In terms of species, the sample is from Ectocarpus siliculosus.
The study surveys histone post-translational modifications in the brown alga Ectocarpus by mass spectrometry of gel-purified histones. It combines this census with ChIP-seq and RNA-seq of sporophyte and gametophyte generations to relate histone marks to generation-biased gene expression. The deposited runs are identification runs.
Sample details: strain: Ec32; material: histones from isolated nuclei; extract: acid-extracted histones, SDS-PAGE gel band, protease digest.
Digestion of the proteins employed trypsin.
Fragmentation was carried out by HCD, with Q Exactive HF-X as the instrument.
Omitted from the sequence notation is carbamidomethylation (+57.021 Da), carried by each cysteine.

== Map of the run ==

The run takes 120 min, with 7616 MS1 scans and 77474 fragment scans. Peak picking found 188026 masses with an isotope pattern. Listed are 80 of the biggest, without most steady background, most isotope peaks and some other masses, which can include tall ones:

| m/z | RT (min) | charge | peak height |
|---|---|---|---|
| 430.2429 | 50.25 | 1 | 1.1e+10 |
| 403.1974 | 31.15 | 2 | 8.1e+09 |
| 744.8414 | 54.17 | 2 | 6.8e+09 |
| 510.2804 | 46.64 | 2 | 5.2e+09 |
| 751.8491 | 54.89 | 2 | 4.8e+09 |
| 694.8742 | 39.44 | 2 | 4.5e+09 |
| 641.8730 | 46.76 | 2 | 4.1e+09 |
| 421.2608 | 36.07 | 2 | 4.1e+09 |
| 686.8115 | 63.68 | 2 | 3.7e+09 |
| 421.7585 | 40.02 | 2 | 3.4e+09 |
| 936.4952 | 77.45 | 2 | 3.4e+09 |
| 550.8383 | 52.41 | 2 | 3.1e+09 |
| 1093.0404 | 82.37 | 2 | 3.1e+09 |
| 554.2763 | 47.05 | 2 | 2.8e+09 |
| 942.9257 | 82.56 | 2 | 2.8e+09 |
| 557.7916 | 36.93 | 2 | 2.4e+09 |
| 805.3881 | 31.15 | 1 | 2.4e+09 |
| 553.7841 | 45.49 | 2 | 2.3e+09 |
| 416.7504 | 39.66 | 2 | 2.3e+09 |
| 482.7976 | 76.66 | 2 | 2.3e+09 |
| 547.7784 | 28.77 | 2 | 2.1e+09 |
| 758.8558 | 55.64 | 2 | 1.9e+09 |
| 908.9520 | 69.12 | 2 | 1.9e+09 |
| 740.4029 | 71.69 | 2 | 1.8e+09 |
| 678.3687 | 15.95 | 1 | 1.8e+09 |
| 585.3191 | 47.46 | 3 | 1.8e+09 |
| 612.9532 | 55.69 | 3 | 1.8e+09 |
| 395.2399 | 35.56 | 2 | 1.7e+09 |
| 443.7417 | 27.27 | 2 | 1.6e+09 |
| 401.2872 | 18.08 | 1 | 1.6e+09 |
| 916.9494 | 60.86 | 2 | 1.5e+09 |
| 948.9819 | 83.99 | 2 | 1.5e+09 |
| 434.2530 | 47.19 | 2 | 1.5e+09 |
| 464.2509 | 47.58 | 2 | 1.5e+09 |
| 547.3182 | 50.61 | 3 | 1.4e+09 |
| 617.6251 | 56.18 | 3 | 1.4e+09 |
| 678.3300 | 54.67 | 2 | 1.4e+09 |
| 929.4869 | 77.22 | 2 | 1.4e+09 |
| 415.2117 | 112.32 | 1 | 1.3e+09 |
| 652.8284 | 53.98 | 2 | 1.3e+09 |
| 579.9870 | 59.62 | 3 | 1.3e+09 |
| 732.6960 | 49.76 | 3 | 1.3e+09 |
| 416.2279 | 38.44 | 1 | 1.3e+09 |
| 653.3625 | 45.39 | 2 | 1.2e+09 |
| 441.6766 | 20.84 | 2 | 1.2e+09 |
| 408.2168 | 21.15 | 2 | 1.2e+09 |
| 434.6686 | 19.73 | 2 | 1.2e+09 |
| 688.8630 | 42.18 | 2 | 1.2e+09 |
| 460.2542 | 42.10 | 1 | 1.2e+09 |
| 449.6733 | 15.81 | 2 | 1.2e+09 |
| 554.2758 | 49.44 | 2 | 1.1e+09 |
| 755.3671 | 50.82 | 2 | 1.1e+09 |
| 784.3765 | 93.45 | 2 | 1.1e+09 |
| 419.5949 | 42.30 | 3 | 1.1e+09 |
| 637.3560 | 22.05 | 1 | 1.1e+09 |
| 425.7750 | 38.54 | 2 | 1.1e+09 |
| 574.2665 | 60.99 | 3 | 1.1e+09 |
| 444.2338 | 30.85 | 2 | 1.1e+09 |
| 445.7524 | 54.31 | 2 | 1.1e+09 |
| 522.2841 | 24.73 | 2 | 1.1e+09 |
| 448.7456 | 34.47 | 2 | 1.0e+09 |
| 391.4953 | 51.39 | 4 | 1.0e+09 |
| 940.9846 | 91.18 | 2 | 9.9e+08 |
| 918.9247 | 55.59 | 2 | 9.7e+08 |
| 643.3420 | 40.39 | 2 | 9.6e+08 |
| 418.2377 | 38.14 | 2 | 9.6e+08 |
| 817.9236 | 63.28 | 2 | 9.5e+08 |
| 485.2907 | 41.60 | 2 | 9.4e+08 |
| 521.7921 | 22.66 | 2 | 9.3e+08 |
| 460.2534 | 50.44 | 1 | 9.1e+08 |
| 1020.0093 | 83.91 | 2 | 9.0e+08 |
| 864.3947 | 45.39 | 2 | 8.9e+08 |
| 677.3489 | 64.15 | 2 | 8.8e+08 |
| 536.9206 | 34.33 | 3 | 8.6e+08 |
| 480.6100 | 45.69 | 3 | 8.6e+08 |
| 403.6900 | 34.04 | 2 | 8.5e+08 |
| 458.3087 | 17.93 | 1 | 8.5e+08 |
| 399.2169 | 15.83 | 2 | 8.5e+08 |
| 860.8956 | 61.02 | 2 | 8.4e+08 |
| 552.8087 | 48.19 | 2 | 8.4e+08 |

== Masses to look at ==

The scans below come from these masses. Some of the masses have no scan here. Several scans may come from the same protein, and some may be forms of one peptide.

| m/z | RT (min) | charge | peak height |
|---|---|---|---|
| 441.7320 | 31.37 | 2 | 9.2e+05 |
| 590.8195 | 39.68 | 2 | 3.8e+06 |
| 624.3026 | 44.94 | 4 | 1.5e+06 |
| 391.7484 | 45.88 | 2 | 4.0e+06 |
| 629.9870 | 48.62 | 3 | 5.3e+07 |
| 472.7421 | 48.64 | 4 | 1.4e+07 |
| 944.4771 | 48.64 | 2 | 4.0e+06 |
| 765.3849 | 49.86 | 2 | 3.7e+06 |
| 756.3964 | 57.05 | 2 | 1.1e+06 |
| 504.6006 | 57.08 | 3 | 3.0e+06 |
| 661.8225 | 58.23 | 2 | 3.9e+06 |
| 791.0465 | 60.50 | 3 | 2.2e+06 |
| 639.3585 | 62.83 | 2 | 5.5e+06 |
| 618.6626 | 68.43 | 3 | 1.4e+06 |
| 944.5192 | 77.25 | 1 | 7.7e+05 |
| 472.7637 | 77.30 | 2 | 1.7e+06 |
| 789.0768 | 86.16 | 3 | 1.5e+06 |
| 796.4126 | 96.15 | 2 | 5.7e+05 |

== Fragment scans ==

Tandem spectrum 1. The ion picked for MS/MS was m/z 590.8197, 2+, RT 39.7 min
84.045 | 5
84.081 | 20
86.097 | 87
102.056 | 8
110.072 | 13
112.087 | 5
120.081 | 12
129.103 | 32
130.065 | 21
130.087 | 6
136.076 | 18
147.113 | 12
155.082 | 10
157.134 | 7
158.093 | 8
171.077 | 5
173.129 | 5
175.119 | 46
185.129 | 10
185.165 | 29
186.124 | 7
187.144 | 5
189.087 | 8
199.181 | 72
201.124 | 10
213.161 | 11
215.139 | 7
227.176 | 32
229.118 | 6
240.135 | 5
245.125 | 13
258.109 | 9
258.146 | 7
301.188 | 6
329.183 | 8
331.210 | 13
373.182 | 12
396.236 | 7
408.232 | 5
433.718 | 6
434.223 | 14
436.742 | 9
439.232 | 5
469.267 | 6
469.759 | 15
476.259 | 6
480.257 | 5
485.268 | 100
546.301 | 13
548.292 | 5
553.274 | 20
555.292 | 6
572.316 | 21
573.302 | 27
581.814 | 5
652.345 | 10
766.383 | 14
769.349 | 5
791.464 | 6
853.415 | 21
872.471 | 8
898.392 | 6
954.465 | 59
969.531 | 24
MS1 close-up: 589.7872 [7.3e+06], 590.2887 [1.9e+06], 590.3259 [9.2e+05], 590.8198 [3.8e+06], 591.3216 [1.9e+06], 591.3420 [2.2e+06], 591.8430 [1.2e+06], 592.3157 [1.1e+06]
Fragment annotation:
* 86.097 = Imm-L/I
* 199.181 = a(2)
* 954.465 = y(8)
* 175.119 = y(1)
* 227.176 = b(2)
* 853.415 = y(7)
* 553.274 = y(4)
* 136.076 = Imm-Y
* 766.383 = y(6)
* 652.345 = y(5)
* 158.093 = y(1)-NH3
* 581.814 = prec-H2O^2
* 112.087 = Imm-R-NH3
* 439.232 = y(3)
Rank 1: LLTSNVNTYR (confidence 99%)
From: rRNA adenine N(6)-methyltransferase (Esi_0016_0192, D7FLP4)

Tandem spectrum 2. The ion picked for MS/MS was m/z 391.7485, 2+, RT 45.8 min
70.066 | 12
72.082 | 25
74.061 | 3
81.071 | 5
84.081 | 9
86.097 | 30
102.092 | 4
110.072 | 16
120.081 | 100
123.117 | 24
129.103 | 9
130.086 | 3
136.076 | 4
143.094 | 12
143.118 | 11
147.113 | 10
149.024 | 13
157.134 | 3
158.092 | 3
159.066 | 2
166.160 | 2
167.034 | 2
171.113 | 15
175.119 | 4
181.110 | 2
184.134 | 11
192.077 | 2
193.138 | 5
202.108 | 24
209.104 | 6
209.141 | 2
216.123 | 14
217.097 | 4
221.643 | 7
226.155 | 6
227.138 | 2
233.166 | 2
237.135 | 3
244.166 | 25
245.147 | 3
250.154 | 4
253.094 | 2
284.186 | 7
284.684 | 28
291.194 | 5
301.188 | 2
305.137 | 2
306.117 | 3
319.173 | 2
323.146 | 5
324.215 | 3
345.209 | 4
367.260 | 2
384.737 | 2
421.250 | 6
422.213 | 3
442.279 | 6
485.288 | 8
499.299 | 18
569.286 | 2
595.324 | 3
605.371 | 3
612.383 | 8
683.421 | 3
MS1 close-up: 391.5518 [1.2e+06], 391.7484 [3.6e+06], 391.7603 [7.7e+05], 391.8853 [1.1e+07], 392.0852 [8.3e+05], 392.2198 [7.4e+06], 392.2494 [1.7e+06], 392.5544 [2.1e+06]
Fragment annotation:
* 86.097 = Imm-L/I
* 72.082 = Imm-V
* 499.299 = y(5)
* 171.113 = b(2)
* 70.066 = Imm-P
* 143.118 = a(2)
* 612.383 = y(6)
* 221.643 = y(4)^2
* 442.279 = y(4)
* 175.119 = y(1)
* 250.154 = y(5)^2
* 158.092 = y(1)-NH3
* 683.421 = y(7)
Rank 1: VAIGPLGR (confidence 80%)
From: Cyclic nucleotide-binding protein (Esi_0075_0018, D7G6H5), if the peptide is right

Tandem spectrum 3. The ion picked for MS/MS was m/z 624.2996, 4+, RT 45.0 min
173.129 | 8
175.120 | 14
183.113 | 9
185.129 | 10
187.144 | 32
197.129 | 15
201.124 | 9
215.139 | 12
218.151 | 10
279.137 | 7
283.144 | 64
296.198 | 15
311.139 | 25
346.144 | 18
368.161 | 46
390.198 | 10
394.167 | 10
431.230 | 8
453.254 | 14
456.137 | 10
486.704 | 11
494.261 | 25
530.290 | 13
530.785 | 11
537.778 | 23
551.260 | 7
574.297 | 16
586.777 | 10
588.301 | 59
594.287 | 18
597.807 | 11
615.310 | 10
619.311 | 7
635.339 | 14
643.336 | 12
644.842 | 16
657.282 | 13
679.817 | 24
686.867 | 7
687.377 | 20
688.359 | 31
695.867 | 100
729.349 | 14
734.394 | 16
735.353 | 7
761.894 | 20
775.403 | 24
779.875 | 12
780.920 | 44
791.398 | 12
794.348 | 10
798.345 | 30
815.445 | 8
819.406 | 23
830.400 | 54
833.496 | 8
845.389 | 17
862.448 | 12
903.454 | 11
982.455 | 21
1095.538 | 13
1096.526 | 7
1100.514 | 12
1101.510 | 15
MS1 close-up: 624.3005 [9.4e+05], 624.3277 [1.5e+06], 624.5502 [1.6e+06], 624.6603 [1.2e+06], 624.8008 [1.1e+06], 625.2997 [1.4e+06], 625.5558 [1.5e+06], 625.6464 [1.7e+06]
Fragment annotation:
* 588.301 = y(11)^2
* 688.359 = y(13)^2
* 494.261 = y(9)^2
* 819.406 = y(15)^2
* 537.778 = y(10)^2
* 761.894 = y(14)^2
* 644.842 = y(12)^2
* 175.120 = y(1)
* 794.348 = b(14)-NH3^2
Rank 1: M[Oxidation]DSEKHIDFSITSPYGQGRPGR (confidence 90%)
From: Uncharacterized protein (Esi_0000_0368, D8LBC1)

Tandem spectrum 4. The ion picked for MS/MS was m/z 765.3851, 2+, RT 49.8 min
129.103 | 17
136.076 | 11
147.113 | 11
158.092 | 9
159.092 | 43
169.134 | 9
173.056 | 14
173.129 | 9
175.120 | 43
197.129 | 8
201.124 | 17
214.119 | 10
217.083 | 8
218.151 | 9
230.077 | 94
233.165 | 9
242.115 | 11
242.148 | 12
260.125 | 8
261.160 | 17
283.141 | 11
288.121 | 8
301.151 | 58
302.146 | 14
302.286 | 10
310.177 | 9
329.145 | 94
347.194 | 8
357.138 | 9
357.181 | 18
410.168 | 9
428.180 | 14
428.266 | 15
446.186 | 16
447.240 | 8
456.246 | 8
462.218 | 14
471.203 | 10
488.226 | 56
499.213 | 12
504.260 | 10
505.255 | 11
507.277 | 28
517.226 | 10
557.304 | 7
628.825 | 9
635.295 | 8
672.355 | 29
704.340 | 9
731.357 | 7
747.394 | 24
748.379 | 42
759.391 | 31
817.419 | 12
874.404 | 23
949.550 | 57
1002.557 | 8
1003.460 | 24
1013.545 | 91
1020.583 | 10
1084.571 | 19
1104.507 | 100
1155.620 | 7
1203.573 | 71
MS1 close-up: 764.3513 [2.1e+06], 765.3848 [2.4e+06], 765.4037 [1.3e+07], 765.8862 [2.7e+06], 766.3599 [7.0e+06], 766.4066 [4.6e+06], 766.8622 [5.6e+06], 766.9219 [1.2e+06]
Fragment annotation:
* 1013.545 = y(9)
* 949.550 = y(9)-CH4SO
* 175.120 = y(1)
* 672.355 = y(13)^2
* 507.277 = y(9)^2
* 1084.571 = y(10)
* 446.186 = b(5)
* 428.266 = y(4)
* 428.180 = b(5)-H2O
* 499.213 = b(6)-H2O
* 817.419 = y(7)
* 1020.583 = y(10)-CH4SO
* 517.226 = b(6)
* 158.092 = y(1)-NH3
* 704.340 = y(6)
* 357.138 = b(4)-H2O
* 260.125 = a(3)
* 288.121 = b(3)
* 557.304 = y(5)
* 1155.620 = y(11)
Rank 1: ADTSAAPVLM[Oxidation]EPVGR (confidence 99%)
From: Cyclic nucleotide-binding protein (Esi_0075_0018, D7G6H5)
Probable co-eluting peptide: DGGVVTEDSPIDEAK, charge 2, m/z 766.36; its peaks: y(1) 147.113, b(2) 173.056, y(2) 218.151, b(3) 230.077, b(4) 329.145, y(3) 347.194, y(4) 462.218, y(7) 759.391, y(9) 1003.460, y(10) 1104.507, y(11) 1203.573

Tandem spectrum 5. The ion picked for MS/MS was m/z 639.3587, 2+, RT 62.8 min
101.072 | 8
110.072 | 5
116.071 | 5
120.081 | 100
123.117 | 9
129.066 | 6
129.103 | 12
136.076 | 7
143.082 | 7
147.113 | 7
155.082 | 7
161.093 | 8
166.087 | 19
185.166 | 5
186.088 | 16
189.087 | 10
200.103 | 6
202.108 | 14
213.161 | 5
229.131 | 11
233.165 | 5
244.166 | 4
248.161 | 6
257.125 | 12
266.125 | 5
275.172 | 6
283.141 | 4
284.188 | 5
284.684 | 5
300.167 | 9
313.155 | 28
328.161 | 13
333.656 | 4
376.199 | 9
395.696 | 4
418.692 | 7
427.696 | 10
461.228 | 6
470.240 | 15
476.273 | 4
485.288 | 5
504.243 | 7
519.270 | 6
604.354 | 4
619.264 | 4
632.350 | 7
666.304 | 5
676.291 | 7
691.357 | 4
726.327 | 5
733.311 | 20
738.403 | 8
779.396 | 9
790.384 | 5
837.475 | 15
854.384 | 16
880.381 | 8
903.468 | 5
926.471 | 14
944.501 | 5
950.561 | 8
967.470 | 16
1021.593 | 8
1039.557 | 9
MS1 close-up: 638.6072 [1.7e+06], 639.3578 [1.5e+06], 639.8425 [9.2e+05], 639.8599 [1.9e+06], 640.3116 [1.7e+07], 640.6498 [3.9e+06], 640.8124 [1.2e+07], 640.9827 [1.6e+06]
Fragment annotation:
* 186.088 = b(3)
* 837.475 = y(7)
* 328.161 = b(5)
* 129.103 = y(1)-H2O
* 257.125 = b(4)
* 229.131 = a(4)
* 300.167 = a(5)
* 738.403 = y(6)
* 950.561 = y(8)
* 101.072 = a(2)
* 1021.593 = y(9)
* 136.076 = Imm-Y
* 147.113 = y(1)
* 129.066 = b(2)
* 248.161 = y(2)
* 476.273 = y(4)
Rank 1: GAGAAIVVYDITK (confidence 99%)
From: Rab22, RAB family GTPase (Rab22, D8LEW7)
Probable co-eluting peptide: STM[Oxidation]GPVHQIFF, charge 2, m/z 640.31; its peaks: y(1) 166.087, b(2) 189.087, y(2) 313.155, y(5) 691.357, b(7) 726.327, b(8) 854.384, y(8) 944.501, b(9) 967.470

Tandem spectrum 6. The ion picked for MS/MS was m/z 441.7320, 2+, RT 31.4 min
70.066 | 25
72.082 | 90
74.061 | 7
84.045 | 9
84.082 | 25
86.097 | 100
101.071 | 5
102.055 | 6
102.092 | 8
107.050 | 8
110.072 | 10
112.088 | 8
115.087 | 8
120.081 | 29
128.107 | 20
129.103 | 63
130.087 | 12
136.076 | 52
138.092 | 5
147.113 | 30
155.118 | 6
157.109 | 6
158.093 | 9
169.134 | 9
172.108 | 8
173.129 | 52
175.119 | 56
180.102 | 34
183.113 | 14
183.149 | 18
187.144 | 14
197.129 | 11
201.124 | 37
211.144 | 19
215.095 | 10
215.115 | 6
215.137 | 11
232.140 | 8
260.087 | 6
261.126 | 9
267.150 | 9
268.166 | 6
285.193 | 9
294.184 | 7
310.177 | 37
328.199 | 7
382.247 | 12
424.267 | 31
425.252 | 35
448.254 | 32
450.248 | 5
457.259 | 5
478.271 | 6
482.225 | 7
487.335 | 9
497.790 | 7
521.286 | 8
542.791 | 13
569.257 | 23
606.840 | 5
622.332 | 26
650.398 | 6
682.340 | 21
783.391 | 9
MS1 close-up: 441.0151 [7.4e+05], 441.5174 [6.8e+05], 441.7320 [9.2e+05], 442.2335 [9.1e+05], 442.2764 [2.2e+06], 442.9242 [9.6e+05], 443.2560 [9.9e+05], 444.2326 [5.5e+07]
Fragment annotation:
* 86.097 = Imm-L/I
* 72.082 = Imm-V
* 129.103 = y(1)-H2O
* 136.076 = Imm-Y
* 173.129 = a(2)
* 310.177 = y(2)
* 201.124 = b(2)
* 147.113 = y(1)
* 84.082 = Imm-K-NH3
* 569.257 = y(5)
* 682.340 = y(6)
* 183.113 = b(2)-H2O
* 130.087 = y(1)-NH3
* 783.391 = y(7)
* 482.225 = y(4)
* 74.061 = Imm-T
* 260.087 = int SGD
Rank 1: VTLSGDYK (confidence 99%)
From: Cyclic nucleotide-binding protein (Esi_0075_0018, D7G6H5)

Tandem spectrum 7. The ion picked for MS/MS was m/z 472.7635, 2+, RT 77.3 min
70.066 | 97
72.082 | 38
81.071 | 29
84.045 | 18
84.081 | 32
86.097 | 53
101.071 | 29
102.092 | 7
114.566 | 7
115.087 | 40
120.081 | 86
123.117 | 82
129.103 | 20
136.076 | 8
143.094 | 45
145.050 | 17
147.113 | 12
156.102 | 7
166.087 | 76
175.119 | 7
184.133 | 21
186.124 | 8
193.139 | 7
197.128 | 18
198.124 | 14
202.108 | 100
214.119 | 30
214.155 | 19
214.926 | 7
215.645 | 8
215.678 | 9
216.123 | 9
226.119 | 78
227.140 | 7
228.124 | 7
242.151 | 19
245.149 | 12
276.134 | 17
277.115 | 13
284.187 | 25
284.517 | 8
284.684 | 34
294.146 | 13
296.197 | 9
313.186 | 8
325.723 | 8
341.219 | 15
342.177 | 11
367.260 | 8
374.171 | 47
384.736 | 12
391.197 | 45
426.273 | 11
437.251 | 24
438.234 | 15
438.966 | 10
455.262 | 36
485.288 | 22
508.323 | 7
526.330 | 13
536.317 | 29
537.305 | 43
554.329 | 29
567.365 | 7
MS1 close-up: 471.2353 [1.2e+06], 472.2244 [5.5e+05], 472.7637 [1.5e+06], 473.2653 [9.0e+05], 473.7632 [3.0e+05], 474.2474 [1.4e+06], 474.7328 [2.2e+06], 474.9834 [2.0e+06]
Fragment annotation:
* 70.066 = Imm-P
* 120.081 = Imm-F
* 226.119 = int PQ
* 166.087 = y(1)
* 86.097 = Imm-L/I
* 374.171 = y(3)-NH3
* 391.197 = y(3)
* 537.305 = b(5)-NH3
* 72.082 = Imm-V
* 455.262 = b(4)
* 214.119 = int VN
* 536.317 = b(5)-H2O
* 101.071 = a(1)
* 554.329 = b(5)
* 437.251 = b(4)-H2O
* 242.151 = b(2)
* 214.155 = a(2)
* 84.045 = Imm-Q-NH3
* 197.128 = int VP
* 276.134 = y(2)-H2O
* 341.219 = b(3)
* 438.234 = b(4)-NH3
* 198.124 = int PQ-CO
* 277.115 = y(2)-NH3
* 294.146 = y(2)
* 426.273 = int LVNV
* 186.124 = int VN-CO
* 313.186 = int VNV
Rank 1: QLVNVPQF (confidence 99%)
From: Uncharacterized protein (Esi_0000_0368, D8LBC1)

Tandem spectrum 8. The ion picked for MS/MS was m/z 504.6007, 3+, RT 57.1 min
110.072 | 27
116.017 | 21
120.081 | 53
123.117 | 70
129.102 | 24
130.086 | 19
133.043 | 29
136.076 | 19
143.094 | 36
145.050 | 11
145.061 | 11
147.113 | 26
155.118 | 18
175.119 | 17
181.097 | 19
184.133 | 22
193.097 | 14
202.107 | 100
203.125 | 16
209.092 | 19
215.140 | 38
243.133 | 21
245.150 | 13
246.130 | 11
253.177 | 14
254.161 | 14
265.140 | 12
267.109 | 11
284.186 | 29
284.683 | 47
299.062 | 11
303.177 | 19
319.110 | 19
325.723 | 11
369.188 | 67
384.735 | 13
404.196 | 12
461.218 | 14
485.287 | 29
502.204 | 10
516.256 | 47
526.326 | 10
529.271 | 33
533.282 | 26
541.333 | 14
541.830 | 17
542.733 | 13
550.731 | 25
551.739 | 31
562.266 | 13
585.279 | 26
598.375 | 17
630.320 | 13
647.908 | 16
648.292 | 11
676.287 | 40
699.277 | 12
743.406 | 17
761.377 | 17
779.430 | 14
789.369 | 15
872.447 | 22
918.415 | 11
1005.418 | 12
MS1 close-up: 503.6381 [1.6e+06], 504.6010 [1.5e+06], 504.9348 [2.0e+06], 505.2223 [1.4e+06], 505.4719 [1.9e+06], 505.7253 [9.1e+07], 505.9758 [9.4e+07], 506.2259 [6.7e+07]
Fragment annotation:
* 120.081 = Imm-F
* 215.140 = a(2)
* 529.271 = y(4)
* 110.072 = Imm-H
* 872.447 = y(7)
* 243.133 = b(2)
* 303.177 = y(2)
* 743.406 = y(6)
* 175.119 = y(1)
* 630.320 = y(5)
* 265.140 = y(4)^2
Rank 1: IEFLHELTPEQR (confidence 99%)
From: Cyclic nucleotide-binding protein (Esi_0075_0018, D7G6H5)

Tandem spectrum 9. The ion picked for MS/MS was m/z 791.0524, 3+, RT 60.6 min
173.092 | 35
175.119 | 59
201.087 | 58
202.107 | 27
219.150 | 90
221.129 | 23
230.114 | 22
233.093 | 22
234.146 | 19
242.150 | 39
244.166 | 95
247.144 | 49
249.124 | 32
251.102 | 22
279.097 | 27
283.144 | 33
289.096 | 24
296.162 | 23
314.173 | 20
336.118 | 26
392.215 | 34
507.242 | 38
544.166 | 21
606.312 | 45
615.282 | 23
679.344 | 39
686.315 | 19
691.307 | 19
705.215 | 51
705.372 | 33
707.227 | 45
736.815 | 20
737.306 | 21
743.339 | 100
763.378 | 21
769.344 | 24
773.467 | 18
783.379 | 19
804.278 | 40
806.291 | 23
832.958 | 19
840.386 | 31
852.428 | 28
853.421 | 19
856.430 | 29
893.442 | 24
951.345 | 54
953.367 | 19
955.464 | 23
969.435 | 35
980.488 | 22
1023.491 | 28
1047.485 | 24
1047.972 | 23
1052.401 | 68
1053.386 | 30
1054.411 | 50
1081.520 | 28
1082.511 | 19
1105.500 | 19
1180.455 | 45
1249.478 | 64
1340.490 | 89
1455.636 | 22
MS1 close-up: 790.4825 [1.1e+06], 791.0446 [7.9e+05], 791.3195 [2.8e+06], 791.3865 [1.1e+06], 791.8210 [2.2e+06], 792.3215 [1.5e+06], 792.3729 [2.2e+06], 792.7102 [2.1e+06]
Fragment annotation:
* 743.339 = y(7)
* 219.150 = a(2)
* 247.144 = b(2)
* 679.344 = y(7)-CH4SO
* 856.430 = y(8)
* 615.282 = y(5)
* 955.464 = y(17)^2
* 234.146 = y(2)
* 686.315 = y(6)
Rank 1: FVTNNFKPYSESTIGASFM[Oxidation]SK (confidence 90%)
From: Rab22, RAB family GTPase (Rab22, D8LEW7)

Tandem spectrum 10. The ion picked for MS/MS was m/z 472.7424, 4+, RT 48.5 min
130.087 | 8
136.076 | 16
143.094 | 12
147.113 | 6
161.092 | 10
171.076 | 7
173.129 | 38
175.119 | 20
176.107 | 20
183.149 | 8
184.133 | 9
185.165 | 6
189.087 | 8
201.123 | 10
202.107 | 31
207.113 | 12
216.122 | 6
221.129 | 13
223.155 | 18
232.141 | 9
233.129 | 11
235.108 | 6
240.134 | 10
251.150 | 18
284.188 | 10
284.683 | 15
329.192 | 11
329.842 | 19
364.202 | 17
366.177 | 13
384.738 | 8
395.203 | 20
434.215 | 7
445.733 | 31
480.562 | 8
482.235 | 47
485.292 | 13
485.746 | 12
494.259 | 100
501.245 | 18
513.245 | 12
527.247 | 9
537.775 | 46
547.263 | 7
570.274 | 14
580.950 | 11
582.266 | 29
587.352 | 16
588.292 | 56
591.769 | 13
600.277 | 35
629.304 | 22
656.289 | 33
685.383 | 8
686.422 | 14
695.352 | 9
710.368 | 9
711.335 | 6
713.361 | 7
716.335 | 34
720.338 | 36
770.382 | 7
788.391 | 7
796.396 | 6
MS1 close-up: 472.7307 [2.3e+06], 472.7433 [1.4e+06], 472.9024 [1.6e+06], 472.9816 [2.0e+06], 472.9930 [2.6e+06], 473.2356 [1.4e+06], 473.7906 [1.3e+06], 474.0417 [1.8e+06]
Against scan 3, this peptide measures about 606.23 Da lighter. Shared peaks include scan 3's y(1), y(9)^2 and y(10)^2.
Fragment annotation:
* 494.259 = y(9)^2
* 537.775 = y(10)^2
* 173.129 = int SI-CO
* 600.277 = b(5)
* 445.733 = y(8)^2
* 582.266 = b(5)-H2O
* 175.119 = y(1)
* 329.842 = y(9)^3
* 223.155 = a(2)
* 251.150 = b(2)
* 364.202 = y(7)^2
* 136.076 = Imm-Y
* 485.292 = y(4)
* 366.177 = b(3)
* 513.245 = b(4)
* 207.113 = int FS-CO
* 485.746 = y(9)-NH3^2
* 329.192 = y(3)
* 161.092 = int TS-CO
* 201.123 = int SI
* 232.141 = y(2)
* 710.368 = y(7)-NH3
* 695.352 = b(6)-H2O
* 189.087 = int TS
* 171.076 = int TS-H2O
* 713.361 = b(6)
* 235.108 = int FS
* 796.396 = b(7)-H2O
Rank 1: HIDFSITSPYGQGRPGR (confidence 99%)
From: Uncharacterized protein (Esi_0000_0368, D8LBC1)

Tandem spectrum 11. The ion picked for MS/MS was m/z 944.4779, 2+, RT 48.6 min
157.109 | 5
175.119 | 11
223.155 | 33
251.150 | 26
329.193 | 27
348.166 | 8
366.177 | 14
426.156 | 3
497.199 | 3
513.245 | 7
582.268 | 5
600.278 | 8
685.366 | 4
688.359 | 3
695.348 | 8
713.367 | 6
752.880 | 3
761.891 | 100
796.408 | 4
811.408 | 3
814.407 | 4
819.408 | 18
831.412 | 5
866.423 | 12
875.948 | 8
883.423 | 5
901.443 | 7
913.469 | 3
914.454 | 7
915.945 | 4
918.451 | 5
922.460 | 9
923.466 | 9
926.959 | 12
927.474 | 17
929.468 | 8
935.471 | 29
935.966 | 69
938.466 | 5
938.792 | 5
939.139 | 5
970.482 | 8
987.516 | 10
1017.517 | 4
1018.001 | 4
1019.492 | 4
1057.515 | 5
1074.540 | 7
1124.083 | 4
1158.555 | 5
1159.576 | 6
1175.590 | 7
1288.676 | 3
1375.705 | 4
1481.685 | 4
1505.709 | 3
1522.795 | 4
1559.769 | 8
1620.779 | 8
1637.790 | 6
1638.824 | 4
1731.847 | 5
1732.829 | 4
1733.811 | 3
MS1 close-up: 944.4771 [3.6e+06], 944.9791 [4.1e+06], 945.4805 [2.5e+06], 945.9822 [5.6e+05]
The same neutral mass as scan 10, in a different charge state and at about the same time. The peaks in common include that scan's b(2), b(3), b(4), b(5), b(6), y(1) and y(3).
Fragment annotation:
* 761.891 = y(14)^2
* 935.966 = prec-NH3^2
* 223.155 = a(2)
* 935.471 = prec-H2O^2
* 329.193 = y(3)
* 251.150 = b(2)
* 819.408 = y(15)^2
* 366.177 = b(3)
* 175.119 = y(1)
* 987.516 = y(9)
* 970.482 = y(9)-NH3
* 1620.779 = y(15)-NH3
* 348.166 = b(3)-H2O
* 600.278 = b(5)
* 695.348 = b(6)-H2O
* 1559.769 = b(14)
* 875.948 = y(16)^2
* 513.245 = b(4)
* 1175.590 = y(11)
* 1074.540 = y(10)
* 901.443 = b(8)
* 1637.790 = y(15)
* 713.367 = b(6)
* 1158.555 = y(11)-NH3
* 883.423 = b(8)-H2O
* 582.268 = b(5)-H2O
* 1057.515 = y(10)-NH3
* 157.109 = y(1)-H2O
* 814.407 = b(7)
* 1375.705 = y(13)
* 796.408 = b(7)-H2O
* 685.366 = a(6)
* 688.359 = y(13)^2
* 1288.676 = y(12)
* 752.880 = y(14)-H2O^2
Rank 1: HIDFSITSPYGQGRPGR (confidence 99%)
From: Uncharacterized protein (Esi_0000_0368, D8LBC1)

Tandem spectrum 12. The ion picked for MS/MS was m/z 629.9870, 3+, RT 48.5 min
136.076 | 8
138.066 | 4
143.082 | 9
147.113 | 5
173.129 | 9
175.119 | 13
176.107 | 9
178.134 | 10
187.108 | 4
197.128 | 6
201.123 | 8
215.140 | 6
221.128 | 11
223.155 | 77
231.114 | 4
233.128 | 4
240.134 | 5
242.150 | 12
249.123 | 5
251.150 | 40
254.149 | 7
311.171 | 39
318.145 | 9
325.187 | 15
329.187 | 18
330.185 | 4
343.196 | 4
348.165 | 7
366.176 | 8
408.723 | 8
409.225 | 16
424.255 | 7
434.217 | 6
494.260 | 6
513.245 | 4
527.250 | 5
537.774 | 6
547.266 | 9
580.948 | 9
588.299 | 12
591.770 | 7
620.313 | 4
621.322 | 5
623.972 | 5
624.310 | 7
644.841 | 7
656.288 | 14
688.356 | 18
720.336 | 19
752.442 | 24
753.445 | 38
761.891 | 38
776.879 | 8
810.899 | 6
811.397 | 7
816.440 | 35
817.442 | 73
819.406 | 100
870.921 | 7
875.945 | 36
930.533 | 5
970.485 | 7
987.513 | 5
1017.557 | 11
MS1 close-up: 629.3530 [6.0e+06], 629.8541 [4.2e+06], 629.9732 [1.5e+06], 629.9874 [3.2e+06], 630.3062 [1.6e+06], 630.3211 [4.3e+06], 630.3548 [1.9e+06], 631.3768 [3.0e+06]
Same neutral mass as scan 10, at another charge and at about the same time. Recurring here: scan 10's b(2), b(3), b(4), y(1), y(9)^2 and y(10)^2.
Fragment annotation:
* 819.406 = y(15)^2
* 223.155 = a(2)
* 251.150 = b(2)
* 761.891 = y(14)^2
* 875.945 = y(16)^2
* 688.356 = y(13)^2
* 175.119 = y(1)
* 588.299 = y(11)^2
* 173.129 = int SI-CO
* 318.145 = int PYG
* 136.076 = Imm-Y
* 366.176 = b(3)
* 201.123 = int SI
* 624.310 = prec-NH3^3
* 644.841 = y(12)^2
* 348.165 = b(3)-H2O
* 811.397 = y(15)-NH3^2+i
* 970.485 = y(9)-NH3
* 494.260 = y(9)^2
* 537.774 = y(10)^2
* 215.140 = int IT
* 197.128 = int IT-H2O
* 810.899 = y(15)-NH3^2
* 987.513 = y(9)
* 513.245 = b(4)
Rank 1: HIDFSITSPYGQGRPGR (confidence 99%)
From: Uncharacterized protein (Esi_0000_0368, D8LBC1)

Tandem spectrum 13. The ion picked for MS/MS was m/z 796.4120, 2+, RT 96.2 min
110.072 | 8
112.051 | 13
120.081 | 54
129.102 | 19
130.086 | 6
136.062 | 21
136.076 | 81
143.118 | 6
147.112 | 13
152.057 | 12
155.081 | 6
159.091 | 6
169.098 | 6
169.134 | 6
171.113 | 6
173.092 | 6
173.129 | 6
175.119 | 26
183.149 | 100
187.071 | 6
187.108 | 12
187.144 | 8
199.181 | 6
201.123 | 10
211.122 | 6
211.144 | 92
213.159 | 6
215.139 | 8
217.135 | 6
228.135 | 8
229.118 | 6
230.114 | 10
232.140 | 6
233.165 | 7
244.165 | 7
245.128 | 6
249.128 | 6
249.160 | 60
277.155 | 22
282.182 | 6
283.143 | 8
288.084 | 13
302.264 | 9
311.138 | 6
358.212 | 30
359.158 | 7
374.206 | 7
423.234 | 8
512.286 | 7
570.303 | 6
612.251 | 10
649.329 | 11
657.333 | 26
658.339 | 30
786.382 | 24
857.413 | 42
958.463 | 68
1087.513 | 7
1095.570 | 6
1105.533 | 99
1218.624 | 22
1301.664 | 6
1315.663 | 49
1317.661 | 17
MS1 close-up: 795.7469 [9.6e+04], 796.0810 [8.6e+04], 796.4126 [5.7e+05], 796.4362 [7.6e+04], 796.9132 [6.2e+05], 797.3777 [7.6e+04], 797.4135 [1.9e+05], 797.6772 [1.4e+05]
Fragment annotation:
* 183.149 = int LP-CO
* 1105.533 = y(9)
* 211.144 = int LP
* 136.076 = Imm-Y
* 958.463 = y(8)
* 249.160 = a(2)
* 120.081 = Imm-F
* 1315.663 = y(11)
* 857.413 = y(7)
* 658.339 = y(11)^2
* 358.212 = int PLF
* 657.333 = y(5)
* 175.119 = y(1)
* 786.382 = y(6)
* 277.155 = b(2)
* 1218.624 = y(10)
* 649.329 = y(11)-H2O^2
* 423.234 = y(3)
* 1087.513 = y(9)-H2O
* 374.206 = b(3)
* 173.092 = int TA
* 155.081 = int TA-H2O
* 570.303 = y(4)
Rank 1: YLPLFTAESFFTR (confidence 99%)
From: Cyclic nucleotide-binding protein (Esi_0075_0018, D7G6H5)

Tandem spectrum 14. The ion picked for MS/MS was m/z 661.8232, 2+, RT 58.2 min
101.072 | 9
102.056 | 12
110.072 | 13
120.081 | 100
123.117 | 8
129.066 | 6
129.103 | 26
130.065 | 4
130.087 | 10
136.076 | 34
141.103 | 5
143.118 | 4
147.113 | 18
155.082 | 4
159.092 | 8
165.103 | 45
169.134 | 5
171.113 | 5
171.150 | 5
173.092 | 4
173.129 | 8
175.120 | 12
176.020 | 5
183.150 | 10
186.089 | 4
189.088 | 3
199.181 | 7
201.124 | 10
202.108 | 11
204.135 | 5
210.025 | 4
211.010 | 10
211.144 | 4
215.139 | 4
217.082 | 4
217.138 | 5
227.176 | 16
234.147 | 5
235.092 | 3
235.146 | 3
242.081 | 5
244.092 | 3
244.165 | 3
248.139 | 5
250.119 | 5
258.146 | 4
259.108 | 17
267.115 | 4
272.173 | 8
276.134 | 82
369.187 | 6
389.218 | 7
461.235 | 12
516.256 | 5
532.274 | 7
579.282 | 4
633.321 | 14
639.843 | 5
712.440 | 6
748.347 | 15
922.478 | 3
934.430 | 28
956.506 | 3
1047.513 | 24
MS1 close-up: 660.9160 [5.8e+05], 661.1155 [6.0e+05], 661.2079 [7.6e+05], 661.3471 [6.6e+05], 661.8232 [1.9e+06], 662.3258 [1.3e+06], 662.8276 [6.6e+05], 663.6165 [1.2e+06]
Fragment annotation:
* 120.081 = Imm-F
* 276.134 = b(2)
* 934.430 = y(8)
* 129.103 = y(1)-H2O
* 1047.513 = y(9)
* 147.113 = y(1)
* 259.108 = b(2)-NH3
* 748.347 = y(7)
* 633.321 = y(6)
* 461.235 = y(4)
* 102.056 = Imm-E
* 130.087 = y(1)-NH3
* 101.072 = Imm-Q
* 159.092 = Imm-W
* 389.218 = b(3)
* 532.274 = y(5)
* 129.066 = int AG
* 248.139 = a(2)
* 217.082 = int DT
* 173.092 = int TA
* 155.082 = int TA-H2O
* 186.089 = int GQ
* 579.282 = y(10)-H2O^2
* 258.146 = y(2)-H2O
* 189.088 = int DT-CO
Rank 1: FQIWDTAGQEK (confidence 99%)
From: Rab22, RAB family GTPase (Rab22, D8LEW7)

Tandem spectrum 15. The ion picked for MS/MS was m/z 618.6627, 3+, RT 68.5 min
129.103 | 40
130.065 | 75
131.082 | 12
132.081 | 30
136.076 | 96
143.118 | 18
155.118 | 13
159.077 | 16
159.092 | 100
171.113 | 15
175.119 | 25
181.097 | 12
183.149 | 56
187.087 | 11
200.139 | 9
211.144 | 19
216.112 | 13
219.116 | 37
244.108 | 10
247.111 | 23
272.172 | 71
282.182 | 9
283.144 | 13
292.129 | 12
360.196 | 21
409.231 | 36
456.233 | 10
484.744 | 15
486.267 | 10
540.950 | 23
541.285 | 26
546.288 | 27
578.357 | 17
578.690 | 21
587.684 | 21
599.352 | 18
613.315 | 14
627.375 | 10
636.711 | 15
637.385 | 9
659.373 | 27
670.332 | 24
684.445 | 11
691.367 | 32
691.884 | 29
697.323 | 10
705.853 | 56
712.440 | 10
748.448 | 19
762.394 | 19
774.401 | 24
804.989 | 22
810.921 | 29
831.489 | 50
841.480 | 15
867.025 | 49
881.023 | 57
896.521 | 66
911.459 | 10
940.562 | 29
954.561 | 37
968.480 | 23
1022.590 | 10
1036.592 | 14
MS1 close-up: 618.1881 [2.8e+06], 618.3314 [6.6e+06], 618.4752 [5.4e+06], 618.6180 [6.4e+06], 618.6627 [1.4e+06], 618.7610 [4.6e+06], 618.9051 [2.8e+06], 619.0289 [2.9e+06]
Fragment annotation:
* 659.373 = b(6)
* 175.119 = y(1)
* 774.401 = b(7)
* 968.480 = b(9)
* 484.744 = b(9)^2
* 456.233 = b(8)^2
* 911.459 = b(8)
Rank 1: LFGQGRDHGRLIVDDR (confidence 30%)
From: Villin (VIL2-1, D8LCX9), if the peptide is right

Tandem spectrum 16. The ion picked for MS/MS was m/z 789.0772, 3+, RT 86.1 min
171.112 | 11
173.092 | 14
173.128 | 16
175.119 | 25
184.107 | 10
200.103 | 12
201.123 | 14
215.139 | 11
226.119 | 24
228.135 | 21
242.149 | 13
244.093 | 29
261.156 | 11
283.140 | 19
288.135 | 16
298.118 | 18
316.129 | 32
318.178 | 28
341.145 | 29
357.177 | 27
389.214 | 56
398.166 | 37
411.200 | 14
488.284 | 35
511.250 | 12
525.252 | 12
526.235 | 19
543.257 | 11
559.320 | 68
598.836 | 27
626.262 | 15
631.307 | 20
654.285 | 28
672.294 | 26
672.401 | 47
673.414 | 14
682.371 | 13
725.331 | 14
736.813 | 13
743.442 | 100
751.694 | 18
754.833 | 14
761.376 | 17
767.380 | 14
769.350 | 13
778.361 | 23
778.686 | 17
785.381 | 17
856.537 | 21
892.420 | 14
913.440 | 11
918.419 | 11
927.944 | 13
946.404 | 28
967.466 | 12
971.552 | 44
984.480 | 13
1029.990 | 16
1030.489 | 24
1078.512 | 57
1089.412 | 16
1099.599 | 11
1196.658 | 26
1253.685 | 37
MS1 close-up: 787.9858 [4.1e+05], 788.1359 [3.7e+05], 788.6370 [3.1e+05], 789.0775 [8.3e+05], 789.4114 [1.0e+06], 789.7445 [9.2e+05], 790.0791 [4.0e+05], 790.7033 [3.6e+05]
Fragment annotation:
* 743.442 = y(8)
* 559.320 = y(6)
* 389.214 = y(4)
* 672.401 = y(7)
* 971.552 = y(10)
* 398.166 = int GPQD
* 1253.685 = y(13)
* 488.284 = y(5)
* 316.129 = b(2)
* 244.093 = int NE
* 341.145 = int PQD
* 318.178 = y(3)
* 654.285 = b(5)-H2O
* 357.177 = int INE
* 598.836 = y(12)^2
* 672.294 = b(5)
* 1196.658 = y(12)
* 226.119 = int PQ
* 228.135 = int IN
* 283.140 = int QGP
* 526.235 = b(4)-NH3
* 298.118 = b(2)-H2O
* 785.381 = b(6)
* 288.135 = a(2)
* 411.200 = b(3)-H2O
* 767.380 = b(6)-H2O
* 242.149 = int LQ
* 682.371 = y(14)-H2O^2
* 984.480 = b(8)
* 200.103 = int QA
* 913.440 = b(7)
* 1099.599 = y(11)
* 261.156 = y(2)
* 171.112 = int AV
* 543.257 = b(4)
Rank 1: EWINELQAQGPQDIAIAVAGNK (confidence 99%)
From: Rab22, RAB family GTPase (Rab22, D8LEW7)

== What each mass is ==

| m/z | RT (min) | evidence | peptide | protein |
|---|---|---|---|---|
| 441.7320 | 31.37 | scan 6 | VTLSGDYK | Cyclic nucleotide-binding protein (D7G6H5) |
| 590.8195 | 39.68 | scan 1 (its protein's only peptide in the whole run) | LLTSNVNTYR | rRNA adenine N(6)-methyltransferase (D7FLP4) (rests on one peptide) |
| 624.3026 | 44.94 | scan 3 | M[Oxidation]DSEKHIDFSITSPYGQGRPGR | Uncharacterized protein (D8LBC1) |
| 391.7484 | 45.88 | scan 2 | VAIGPLGR (uncertain) | Cyclic nucleotide-binding protein (D7G6H5), if the peptide is right |
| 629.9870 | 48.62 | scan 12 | HIDFSITSPYGQGRPGR | Uncharacterized protein (D8LBC1) |
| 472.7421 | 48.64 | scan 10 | HIDFSITSPYGQGRPGR | Uncharacterized protein (D8LBC1) |
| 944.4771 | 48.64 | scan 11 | HIDFSITSPYGQGRPGR | Uncharacterized protein (D8LBC1) |
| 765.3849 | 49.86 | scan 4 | ADTSAAPVLM[Oxidation]EPVGR | Cyclic nucleotide-binding protein (D7G6H5) |
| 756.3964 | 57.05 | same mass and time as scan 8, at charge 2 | IEFLHELTPEQR | Cyclic nucleotide-binding protein (D7G6H5) |
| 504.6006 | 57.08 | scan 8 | IEFLHELTPEQR | Cyclic nucleotide-binding protein (D7G6H5) |
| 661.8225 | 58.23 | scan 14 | FQIWDTAGQEK | Rab22 |
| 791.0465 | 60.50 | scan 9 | FVTNNFKPYSESTIGASFM[Oxidation]SK | Rab22 |
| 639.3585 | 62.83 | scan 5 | GAGAAIVVYDITK | Rab22 |
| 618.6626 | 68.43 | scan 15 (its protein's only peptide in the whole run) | LFGQGRDHGRLIVDDR (only a guess) | VIL2-1, if the peptide is right (rests on one peptide) |
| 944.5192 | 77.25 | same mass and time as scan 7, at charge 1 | QLVNVPQF | Uncharacterized protein (D8LBC1) |
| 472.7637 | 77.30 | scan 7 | QLVNVPQF | Uncharacterized protein (D8LBC1) |
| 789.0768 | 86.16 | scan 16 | EWINELQAQGPQDIAIAVAGNK | Rab22 |
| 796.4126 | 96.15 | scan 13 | YLPLFTAESFFTR | Cyclic nucleotide-binding protein (D7G6H5) |

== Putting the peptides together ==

- Scans 3, 7, 10, 11 and 12: 3 peptides of Uncharacterized protein (Esi_0000_0368, D8LBC1). These scans cover residues 141-148 and 152-173 of its 194 residues.
- Scans 4, 6, 8 and 13: 4 peptides of Cyclic nucleotide-binding protein (Esi_0075_0018, D7G6H5). These scans cover residues 25-37, 507-518, 712-726 and 732-739 of its 882 residues. Scan 2 may belong here too.
- Scans 5, 9, 14 and 16: 4 peptides of Rab22, RAB family GTPase (Rab22, D8LEW7). These scans cover residues 33-53, 64-74, 85-97 and 106-127 of its 136 residues.